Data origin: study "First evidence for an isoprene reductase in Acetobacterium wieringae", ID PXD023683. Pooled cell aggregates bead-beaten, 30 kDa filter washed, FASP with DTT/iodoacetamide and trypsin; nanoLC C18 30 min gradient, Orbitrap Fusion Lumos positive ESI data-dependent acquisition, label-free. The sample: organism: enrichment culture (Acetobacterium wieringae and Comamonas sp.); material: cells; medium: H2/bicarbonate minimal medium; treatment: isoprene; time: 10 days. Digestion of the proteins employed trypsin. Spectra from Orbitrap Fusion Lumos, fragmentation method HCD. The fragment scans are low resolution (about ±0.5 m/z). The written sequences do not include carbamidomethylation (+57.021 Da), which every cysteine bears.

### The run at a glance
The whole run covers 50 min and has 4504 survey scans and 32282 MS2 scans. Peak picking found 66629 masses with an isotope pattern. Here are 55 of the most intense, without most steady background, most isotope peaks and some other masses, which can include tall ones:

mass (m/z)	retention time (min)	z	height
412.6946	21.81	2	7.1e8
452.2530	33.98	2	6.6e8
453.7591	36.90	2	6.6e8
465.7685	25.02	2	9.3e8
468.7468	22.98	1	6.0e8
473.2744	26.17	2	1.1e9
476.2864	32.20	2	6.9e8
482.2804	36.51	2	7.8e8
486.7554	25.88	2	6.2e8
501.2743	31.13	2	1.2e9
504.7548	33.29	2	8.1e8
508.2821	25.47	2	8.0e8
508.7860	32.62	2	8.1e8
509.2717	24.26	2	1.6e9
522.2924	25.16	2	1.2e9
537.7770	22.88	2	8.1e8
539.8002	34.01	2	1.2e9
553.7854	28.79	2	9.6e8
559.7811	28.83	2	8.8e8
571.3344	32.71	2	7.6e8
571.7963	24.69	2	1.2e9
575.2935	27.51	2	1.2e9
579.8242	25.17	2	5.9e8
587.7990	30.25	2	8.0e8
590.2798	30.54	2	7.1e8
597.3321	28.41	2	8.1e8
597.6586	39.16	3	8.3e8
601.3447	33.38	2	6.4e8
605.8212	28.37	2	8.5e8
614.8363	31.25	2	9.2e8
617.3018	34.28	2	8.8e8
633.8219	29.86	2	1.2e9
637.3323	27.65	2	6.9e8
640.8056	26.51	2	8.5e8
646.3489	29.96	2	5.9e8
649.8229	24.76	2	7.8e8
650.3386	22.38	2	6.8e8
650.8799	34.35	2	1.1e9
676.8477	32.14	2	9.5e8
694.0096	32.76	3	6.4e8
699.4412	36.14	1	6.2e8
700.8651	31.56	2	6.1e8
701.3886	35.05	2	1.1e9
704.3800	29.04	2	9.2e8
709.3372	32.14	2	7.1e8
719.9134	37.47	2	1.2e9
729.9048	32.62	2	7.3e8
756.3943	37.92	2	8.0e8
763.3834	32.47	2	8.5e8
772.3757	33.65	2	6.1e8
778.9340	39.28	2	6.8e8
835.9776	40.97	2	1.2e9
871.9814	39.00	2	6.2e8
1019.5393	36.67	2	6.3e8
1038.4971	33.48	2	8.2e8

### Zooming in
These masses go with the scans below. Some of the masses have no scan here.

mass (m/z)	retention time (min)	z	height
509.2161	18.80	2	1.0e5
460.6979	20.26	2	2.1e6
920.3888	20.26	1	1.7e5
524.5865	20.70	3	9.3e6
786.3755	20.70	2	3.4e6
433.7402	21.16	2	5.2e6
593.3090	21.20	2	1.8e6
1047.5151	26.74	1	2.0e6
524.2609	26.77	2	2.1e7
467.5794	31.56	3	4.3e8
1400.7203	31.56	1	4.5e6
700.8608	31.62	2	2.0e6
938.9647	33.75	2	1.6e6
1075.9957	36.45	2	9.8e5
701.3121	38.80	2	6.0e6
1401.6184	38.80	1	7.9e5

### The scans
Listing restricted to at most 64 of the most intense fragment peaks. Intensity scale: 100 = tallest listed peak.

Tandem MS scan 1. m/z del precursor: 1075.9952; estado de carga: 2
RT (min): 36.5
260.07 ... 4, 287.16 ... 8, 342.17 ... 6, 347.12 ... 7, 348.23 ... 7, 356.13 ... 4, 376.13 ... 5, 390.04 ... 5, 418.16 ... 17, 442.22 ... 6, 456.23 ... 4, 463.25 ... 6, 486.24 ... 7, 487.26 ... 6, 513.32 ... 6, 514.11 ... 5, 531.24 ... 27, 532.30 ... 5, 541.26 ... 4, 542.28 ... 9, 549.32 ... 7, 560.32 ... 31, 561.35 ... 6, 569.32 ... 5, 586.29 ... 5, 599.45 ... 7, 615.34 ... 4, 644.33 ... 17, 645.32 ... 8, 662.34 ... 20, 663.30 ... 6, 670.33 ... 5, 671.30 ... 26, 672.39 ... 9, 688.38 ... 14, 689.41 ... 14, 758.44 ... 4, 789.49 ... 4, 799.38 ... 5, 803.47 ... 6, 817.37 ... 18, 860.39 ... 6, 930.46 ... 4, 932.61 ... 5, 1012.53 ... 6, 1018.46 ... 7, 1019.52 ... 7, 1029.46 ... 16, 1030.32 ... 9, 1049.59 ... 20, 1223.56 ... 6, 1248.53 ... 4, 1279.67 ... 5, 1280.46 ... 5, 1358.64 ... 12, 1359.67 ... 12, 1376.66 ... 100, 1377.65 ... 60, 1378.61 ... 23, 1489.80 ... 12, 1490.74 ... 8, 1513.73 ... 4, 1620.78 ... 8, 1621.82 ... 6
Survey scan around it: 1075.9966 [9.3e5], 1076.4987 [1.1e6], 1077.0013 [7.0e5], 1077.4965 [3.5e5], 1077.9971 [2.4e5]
Peak annotations: 287.16 = b3, 348.23 = y4, 418.16 = b4, 463.25 = y5, 513.32 = b5-18, 531.24 = b5, 532.30 = b5 M+1, 542.28 = y6-18, 560.32 = y6, 561.35 = y6 M+1, 644.33 = b6-18, 662.34 = b6, 663.30 = b6 M+1, 670.33 = y7-18, 671.30 = y7-17, 672.39 = y7-17 M+1, 688.38 = y7, 758.44 = b7-17, 803.47 = y8, 860.39 = y9, 1018.46 = y11, 1279.67 = y14, 1358.64 = y15-18, 1359.67 = y15-17, 1376.66 = y15, 1377.65 = y15 M+1, 1489.80 = y16, 1490.74 = y16 M+1, 1620.78 = y17, 1621.82 = y17 M+1
Putative peptide: ASQMIMIPGGFSAGDQPN(deam)GSGK
Certainty: high

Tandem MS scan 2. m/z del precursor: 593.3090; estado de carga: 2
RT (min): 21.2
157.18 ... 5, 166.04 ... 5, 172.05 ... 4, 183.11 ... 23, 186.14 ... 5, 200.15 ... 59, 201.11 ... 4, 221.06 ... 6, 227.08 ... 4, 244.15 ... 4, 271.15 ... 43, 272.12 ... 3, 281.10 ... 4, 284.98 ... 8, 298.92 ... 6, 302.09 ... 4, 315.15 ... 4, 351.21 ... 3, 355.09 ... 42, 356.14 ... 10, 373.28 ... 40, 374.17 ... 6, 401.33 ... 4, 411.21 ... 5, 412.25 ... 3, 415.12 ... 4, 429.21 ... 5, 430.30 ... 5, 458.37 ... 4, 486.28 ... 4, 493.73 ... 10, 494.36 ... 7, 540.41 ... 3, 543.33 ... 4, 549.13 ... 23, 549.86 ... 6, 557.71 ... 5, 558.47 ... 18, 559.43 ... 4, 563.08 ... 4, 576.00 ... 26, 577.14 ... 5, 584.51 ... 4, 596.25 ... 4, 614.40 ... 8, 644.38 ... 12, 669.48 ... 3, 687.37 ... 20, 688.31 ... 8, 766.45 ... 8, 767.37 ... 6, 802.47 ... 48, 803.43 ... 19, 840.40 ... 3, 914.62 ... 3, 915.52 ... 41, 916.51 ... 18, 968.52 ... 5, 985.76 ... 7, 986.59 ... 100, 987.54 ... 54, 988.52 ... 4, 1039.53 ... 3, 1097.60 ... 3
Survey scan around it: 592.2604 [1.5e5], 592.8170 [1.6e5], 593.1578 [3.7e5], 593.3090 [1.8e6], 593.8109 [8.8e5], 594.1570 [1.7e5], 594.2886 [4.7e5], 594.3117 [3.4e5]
Peak annotations: 183.11 = b2-17, 200.15 = b2, 271.15 = b3, 373.28 = y3, 374.17 = y3 M+1, 458.37 = y8^2, 493.73 = y9^2, 540.41 = y5-18, 549.13 = y10-18^2, 558.47 = y5, 559.43 = y5 M+1, 669.48 = y6-18, 687.37 = y6, 688.31 = y6 M+1, 802.47 = y7, 803.43 = y7 M+1, 915.52 = y8, 916.51 = y8 M+1, 968.52 = y9-18, 986.59 = y9, 987.54 = y9 M+1, 1039.53 = b10, 1097.60 = y10-17
Putative peptide: AQALN(deam)EGKPEK
Certainty: high

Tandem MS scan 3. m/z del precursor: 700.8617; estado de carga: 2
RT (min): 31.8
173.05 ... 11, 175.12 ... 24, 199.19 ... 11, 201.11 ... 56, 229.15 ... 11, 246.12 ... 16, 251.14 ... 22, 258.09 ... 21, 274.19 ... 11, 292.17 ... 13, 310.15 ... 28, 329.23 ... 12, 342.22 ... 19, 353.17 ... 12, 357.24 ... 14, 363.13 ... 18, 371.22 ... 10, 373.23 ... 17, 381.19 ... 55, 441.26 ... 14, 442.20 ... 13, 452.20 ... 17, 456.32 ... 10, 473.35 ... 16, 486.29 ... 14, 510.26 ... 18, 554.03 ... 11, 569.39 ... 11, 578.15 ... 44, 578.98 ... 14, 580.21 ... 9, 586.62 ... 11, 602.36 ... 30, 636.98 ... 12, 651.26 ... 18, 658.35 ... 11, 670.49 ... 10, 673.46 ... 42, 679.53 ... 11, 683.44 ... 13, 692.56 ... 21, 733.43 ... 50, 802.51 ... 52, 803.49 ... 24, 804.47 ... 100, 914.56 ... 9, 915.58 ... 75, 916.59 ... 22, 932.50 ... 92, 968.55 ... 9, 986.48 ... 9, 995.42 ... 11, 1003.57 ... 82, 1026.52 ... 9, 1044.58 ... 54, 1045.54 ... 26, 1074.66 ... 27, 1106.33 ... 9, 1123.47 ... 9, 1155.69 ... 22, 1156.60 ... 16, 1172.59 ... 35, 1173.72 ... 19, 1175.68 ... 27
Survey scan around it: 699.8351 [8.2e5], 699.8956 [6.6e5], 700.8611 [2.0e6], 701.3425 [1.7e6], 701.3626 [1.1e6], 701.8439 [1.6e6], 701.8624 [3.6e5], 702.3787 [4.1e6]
Peak annotations: 175.12 = y1, 201.11 = a2, 229.15 = b2, 274.19 = y2, 329.23 = a3, 357.24 = b3, 373.23 = y3, 486.29 = b4, 510.26 = y4, 673.46 = y5, 802.51 = y6, 803.49 = y6 M+1, 915.58 = y7, 916.59 = y7 M+1, 1044.58 = y8, 1045.54 = y8 M+1, 1172.59 = y9, 1173.72 = y9 M+1
Putative peptide: DIQEIEYHVVR
Certainty: high

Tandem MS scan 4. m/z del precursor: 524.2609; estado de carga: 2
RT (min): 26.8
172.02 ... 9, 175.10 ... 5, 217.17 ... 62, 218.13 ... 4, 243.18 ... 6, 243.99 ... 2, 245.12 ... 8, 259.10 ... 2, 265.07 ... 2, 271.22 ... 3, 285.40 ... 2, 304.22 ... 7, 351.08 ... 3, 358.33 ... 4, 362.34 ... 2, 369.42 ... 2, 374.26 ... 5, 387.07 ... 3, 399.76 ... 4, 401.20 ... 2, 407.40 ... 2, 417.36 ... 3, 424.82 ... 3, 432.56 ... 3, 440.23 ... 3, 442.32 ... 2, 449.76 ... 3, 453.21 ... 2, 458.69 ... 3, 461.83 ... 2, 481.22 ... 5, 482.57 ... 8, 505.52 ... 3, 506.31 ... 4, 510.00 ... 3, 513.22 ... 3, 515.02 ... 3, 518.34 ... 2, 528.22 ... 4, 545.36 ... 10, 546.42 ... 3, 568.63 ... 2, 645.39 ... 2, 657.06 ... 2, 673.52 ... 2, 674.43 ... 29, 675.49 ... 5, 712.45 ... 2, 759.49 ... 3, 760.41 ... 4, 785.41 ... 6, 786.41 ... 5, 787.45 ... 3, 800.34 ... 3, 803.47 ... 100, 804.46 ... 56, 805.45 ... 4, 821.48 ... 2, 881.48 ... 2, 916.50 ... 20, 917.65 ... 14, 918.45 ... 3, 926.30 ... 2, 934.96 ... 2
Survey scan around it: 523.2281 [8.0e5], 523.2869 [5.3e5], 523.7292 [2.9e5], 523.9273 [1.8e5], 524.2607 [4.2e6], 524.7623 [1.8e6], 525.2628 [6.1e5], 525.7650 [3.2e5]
Peak annotations: 175.10 = y1, 217.17 = a2, 245.12 = b2, 304.22 = y2, 374.26 = b3, 417.36 = y3, 545.36 = y4, 546.42 = y4 M+1, 674.43 = y5, 675.49 = y5 M+1, 785.41 = y6-18, 803.47 = y6, 804.46 = y6 M+1, 916.50 = y7, 917.65 = y7 M+1
Putative peptide: MIEEQIER
Certainty: high

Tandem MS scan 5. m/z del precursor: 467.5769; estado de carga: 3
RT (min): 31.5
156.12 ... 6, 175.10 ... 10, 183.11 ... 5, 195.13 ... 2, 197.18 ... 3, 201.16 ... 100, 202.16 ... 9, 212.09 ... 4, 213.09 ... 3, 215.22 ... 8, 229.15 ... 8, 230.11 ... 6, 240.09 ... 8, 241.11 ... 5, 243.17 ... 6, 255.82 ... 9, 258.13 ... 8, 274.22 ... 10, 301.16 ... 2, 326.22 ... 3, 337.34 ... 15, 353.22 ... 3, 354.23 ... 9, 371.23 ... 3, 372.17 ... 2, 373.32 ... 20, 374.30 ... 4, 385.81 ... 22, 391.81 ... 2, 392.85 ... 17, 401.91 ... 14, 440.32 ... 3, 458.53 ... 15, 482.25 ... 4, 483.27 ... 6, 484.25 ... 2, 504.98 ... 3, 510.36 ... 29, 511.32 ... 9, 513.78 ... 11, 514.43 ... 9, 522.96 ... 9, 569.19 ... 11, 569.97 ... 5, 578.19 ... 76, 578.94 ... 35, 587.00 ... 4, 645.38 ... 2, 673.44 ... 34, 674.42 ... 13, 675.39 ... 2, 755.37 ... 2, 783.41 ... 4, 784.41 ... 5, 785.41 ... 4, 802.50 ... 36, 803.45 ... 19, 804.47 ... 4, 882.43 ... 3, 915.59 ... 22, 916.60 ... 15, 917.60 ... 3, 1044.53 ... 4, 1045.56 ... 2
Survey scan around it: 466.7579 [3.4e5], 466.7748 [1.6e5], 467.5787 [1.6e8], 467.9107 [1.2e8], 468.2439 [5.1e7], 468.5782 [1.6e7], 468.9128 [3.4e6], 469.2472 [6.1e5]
Same neutral mass as scan 3, at another charge and at about the same time. The peaks in common include scan 3's y1, y2, y3, y4, y5, y6, y7 and y8.
Peak annotations: 175.10 = y1, 201.16 = a2, 229.15 = b2, 255.82 = y4^2, 274.22 = y2, 337.34 = y5^2, 373.32 = y3, 374.30 = y3 M+1, 392.85 = y6-18^2, 401.91 = y6^2, 458.53 = y7^2, 510.36 = y4, 511.32 = y4 M+1, 513.78 = y8-18^2, 522.96 = y8^2, 587.00 = y9^2, 673.44 = y5, 674.42 = y5 M+1, 802.50 = y6, 803.45 = y6 M+1, 915.59 = y7, 916.60 = y7 M+1, 1044.53 = y8, 1045.56 = y8 M+1
Putative peptide: DIQEIEYHVVR
Certainty: high

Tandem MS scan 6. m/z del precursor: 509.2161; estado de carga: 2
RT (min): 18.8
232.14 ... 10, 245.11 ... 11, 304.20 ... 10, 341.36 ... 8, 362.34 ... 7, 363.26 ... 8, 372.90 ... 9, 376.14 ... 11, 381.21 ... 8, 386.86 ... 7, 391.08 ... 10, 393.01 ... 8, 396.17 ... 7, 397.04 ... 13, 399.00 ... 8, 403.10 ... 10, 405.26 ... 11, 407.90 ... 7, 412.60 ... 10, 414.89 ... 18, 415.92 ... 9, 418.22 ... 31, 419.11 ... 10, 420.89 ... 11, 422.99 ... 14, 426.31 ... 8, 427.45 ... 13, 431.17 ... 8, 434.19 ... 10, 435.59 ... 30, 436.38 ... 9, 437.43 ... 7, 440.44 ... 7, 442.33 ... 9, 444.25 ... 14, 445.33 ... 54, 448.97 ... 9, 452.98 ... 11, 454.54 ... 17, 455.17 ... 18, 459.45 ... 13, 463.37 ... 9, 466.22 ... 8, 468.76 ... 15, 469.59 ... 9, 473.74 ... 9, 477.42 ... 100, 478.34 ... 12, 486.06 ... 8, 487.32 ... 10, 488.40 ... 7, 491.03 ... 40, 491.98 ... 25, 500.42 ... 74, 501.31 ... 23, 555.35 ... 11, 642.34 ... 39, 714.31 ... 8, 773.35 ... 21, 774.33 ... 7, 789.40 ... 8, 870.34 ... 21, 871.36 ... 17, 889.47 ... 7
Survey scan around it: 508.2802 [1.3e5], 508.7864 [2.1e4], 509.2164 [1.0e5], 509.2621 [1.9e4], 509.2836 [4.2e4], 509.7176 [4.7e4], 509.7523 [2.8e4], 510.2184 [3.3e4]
Peak annotations: 232.14 = y2, 245.11 = b2, 376.14 = b3, 418.22 = y4, 419.11 = y4 M+1, 435.59 = y8^2, 500.42 = parent-18^2, 555.35 = y5, 642.34 = y6, 773.35 = y7, 774.33 = y7 M+1, 870.34 = y8
Putative peptide: M(ox)PMSHGEGR
Certainty: medium

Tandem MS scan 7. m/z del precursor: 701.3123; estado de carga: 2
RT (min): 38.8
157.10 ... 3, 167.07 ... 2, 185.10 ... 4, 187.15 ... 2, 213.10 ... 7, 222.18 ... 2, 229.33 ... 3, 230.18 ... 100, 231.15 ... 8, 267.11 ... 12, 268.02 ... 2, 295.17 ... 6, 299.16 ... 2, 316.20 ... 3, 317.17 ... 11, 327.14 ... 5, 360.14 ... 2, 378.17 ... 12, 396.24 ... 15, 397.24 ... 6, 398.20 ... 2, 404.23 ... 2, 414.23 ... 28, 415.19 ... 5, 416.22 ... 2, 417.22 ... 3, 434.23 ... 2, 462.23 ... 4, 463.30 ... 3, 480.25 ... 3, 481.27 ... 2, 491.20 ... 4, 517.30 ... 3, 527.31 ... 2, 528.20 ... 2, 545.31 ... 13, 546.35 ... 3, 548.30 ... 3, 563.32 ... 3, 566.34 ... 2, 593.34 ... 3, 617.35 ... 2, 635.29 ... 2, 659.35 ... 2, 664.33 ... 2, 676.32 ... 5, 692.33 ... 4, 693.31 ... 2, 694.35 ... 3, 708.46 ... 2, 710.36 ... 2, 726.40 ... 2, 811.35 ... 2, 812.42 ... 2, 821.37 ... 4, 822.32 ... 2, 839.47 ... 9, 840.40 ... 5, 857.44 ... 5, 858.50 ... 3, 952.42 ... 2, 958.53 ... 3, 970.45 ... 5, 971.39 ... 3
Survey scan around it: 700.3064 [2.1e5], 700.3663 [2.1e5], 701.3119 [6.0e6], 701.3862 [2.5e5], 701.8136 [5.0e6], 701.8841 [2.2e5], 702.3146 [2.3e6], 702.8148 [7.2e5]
Peak annotations: 213.10 = y2-17, 230.18 = y2, 267.11 = a2, 295.17 = b2, 299.16 = y3-18, 317.17 = y3, 378.17 = b3-18, 396.24 = b3, 414.23 = y4, 415.19 = y4 M+1, 491.20 = b4-18, 527.31 = y5-18, 545.31 = y5, 546.35 = y5 M+1, 548.30 = b5-18, 566.34 = b5, 635.29 = b6-18, 710.36 = b7, 839.47 = b8-18, 840.40 = b8-18 M+1, 857.44 = b8, 858.50 = b8 M+1, 970.45 = b9-18, 971.39 = b9-18 M+1
Putative peptide: MYTLGSGFMPSPN
Certainty: high

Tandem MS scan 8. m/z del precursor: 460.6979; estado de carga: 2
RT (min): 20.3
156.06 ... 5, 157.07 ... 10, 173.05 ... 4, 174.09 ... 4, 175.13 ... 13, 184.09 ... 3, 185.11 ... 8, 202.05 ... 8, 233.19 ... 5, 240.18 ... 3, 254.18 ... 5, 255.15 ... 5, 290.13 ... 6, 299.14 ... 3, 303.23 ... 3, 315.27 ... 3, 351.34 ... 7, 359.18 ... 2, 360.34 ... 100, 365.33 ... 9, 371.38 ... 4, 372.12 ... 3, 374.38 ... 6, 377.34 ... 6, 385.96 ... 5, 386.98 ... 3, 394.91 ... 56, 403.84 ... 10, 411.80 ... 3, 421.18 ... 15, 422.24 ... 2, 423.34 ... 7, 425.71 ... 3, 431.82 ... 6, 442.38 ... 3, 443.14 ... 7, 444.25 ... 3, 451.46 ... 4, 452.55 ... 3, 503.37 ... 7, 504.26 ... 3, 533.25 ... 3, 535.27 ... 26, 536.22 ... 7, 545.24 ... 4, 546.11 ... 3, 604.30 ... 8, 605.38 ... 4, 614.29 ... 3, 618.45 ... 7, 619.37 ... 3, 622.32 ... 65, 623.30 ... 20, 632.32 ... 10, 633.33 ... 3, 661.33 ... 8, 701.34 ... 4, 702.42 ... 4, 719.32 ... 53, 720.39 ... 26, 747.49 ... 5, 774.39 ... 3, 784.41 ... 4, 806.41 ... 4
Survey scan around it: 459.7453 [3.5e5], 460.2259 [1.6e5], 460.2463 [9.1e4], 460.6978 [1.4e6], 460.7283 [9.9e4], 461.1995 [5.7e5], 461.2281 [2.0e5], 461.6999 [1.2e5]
Peak annotations: 157.07 = y1-18, 175.13 = y1, 184.09 = b3-18, 202.05 = b3, 290.13 = y2, 299.14 = b4, 360.34 = y6^2, 394.91 = y7-18^2, 403.84 = y7^2, 421.18 = y3, 422.24 = y3 M+1, 535.27 = y4, 536.22 = y4 M+1, 604.30 = y5-18, 605.38 = y5-18 M+1, 614.29 = b7-17, 622.32 = y5, 623.30 = y5 M+1, 701.34 = y6-18, 719.32 = y6, 720.39 = y6 M+1, 806.41 = y7
Putative peptide: GGSPSNMDR
Certainty: high

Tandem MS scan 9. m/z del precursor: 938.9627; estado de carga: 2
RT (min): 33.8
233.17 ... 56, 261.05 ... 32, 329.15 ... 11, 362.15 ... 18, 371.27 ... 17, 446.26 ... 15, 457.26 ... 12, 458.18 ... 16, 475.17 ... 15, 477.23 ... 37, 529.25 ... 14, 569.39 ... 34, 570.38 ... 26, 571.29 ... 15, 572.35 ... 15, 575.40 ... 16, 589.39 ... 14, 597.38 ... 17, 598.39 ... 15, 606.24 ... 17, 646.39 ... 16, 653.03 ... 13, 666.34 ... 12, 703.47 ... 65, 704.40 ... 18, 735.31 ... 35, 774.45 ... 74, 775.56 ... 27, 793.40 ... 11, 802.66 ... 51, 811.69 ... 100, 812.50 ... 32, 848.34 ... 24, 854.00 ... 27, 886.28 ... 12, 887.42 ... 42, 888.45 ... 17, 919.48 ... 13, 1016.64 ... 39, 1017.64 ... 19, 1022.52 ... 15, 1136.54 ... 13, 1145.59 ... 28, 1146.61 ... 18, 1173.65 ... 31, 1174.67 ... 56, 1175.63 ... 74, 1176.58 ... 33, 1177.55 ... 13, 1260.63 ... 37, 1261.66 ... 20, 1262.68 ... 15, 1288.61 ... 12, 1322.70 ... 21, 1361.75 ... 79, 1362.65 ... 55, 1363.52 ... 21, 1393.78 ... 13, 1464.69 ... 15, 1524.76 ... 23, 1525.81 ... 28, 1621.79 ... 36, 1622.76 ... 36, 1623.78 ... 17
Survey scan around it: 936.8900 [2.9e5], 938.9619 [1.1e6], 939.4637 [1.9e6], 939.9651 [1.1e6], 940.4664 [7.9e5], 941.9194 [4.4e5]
Peak annotations: 446.26 = y4, 575.40 = y5, 589.39 = a6, 646.39 = y6, 703.47 = y7, 774.45 = y8, 775.56 = y8 M+1, 811.69 = y15^2, 887.42 = y9, 888.45 = y9 M+1, 1016.64 = y10, 1017.64 = y10 M+1, 1145.59 = y11, 1146.61 = y11 M+1, 1174.67 = b11, 1260.63 = y12, 1261.66 = y12 M+1, 1361.75 = y13, 1362.65 = y13 M+1, 1524.76 = y14, 1621.79 = y15, 1622.76 = y15 M+1
Putative peptide: VGVPYTDEEIAGAEEAVK
Certainty: high

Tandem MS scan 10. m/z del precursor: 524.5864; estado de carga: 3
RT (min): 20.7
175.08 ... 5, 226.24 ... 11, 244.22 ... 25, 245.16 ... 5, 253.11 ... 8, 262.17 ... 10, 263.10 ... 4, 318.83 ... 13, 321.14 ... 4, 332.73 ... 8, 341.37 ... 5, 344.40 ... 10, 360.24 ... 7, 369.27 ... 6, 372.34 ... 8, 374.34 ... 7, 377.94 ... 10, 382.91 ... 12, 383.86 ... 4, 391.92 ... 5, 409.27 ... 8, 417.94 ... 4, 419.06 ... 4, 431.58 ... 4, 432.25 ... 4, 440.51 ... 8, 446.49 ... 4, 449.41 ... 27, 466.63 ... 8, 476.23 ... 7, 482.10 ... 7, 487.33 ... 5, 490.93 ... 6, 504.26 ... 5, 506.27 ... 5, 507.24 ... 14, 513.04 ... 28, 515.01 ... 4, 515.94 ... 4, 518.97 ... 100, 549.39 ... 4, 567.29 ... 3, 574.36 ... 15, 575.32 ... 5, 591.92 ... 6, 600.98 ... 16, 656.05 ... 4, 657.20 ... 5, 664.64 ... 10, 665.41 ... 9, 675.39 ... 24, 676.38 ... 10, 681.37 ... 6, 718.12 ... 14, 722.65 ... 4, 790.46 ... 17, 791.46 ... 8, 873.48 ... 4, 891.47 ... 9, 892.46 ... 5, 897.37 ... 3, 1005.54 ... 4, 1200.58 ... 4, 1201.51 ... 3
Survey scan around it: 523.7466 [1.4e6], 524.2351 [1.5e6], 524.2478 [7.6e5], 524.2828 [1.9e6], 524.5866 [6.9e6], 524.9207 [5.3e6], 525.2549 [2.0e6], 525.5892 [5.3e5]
Peak annotations: 226.24 = y2-18, 244.22 = y2, 253.11 = b2, 341.37 = b5^2, 372.34 = y3, 382.91 = b6-18^2, 446.49 = y8^2, 449.41 = b7^2, 487.33 = y4, 518.97 = parent-18^3, 549.39 = b4-18, 567.29 = b4, 574.36 = y5, 575.32 = y5 M+1, 600.98 = b10^2, 664.64 = b11^2, 675.39 = y6, 676.38 = y6 M+1, 681.37 = b5, 718.12 = y12^2, 790.46 = y7, 791.46 = y7 M+1, 873.48 = y8-18, 891.47 = y8, 892.46 = y8 M+1, 897.37 = b7, 1005.54 = y9, 1200.58 = b10, 1201.51 = b10 M+1
Putative peptide: HDKWNTDTSDKPK
Certainty: high

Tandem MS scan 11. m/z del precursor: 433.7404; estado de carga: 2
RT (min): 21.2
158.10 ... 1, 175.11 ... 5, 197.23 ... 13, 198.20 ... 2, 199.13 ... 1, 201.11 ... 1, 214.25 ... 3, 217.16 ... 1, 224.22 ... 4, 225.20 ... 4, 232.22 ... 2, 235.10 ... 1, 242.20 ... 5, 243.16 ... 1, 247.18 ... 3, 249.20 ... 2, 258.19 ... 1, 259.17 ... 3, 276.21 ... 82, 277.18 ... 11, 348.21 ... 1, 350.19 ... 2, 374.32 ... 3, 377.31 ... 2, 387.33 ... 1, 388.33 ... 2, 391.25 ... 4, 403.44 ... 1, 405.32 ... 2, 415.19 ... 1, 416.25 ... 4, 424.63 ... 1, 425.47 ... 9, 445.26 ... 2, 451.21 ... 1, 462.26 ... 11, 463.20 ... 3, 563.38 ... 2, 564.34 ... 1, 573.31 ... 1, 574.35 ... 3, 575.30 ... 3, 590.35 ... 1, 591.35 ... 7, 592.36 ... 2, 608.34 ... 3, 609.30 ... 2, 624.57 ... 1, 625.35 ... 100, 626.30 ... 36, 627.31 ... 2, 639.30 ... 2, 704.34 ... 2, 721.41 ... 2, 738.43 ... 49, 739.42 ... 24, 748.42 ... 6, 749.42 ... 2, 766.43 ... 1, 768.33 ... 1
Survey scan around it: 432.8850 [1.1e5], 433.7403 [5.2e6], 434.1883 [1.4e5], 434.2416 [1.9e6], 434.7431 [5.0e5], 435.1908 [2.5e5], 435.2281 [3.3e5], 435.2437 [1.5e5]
Peak annotations: 175.11 = y1, 214.25 = a2, 224.22 = b2-18, 242.20 = b2, 259.17 = y2-17, 276.21 = y2, 391.25 = y3, 462.26 = y4, 463.20 = y4 M+1, 563.38 = a5, 574.35 = b5-17, 591.35 = b5, 592.36 = b5 M+1, 608.34 = y5-17, 609.30 = y5-17 M+1, 625.35 = y5, 626.30 = y5 M+1, 738.43 = y6, 739.42 = y6 M+1
Putative peptide: KIYADTR
Certainty: high

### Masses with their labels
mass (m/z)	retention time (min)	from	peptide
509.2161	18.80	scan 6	M(ox)PMSHGEGR (uncertain)
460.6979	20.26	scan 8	GGSPSNMDR
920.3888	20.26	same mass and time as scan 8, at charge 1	GGSPSNMDR
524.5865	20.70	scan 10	HDKWNTDTSDKPK
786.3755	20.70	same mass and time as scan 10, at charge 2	HDKWNTDTSDKPK
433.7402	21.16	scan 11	KIYADTR
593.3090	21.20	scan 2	AQALN(deam)EGKPEK
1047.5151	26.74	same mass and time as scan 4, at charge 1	MIEEQIER
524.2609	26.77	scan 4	MIEEQIER
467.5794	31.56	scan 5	DIQEIEYHVVR
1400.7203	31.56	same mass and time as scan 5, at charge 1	DIQEIEYHVVR
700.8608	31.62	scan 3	DIQEIEYHVVR
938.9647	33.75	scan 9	VGVPYTDEEIAGAEEAVK
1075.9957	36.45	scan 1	ASQMIMIPGGFSAGDQPN(deam)GSGK
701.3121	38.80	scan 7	MYTLGSGFMPSPN
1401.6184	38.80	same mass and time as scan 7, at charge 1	MYTLGSGFMPSPN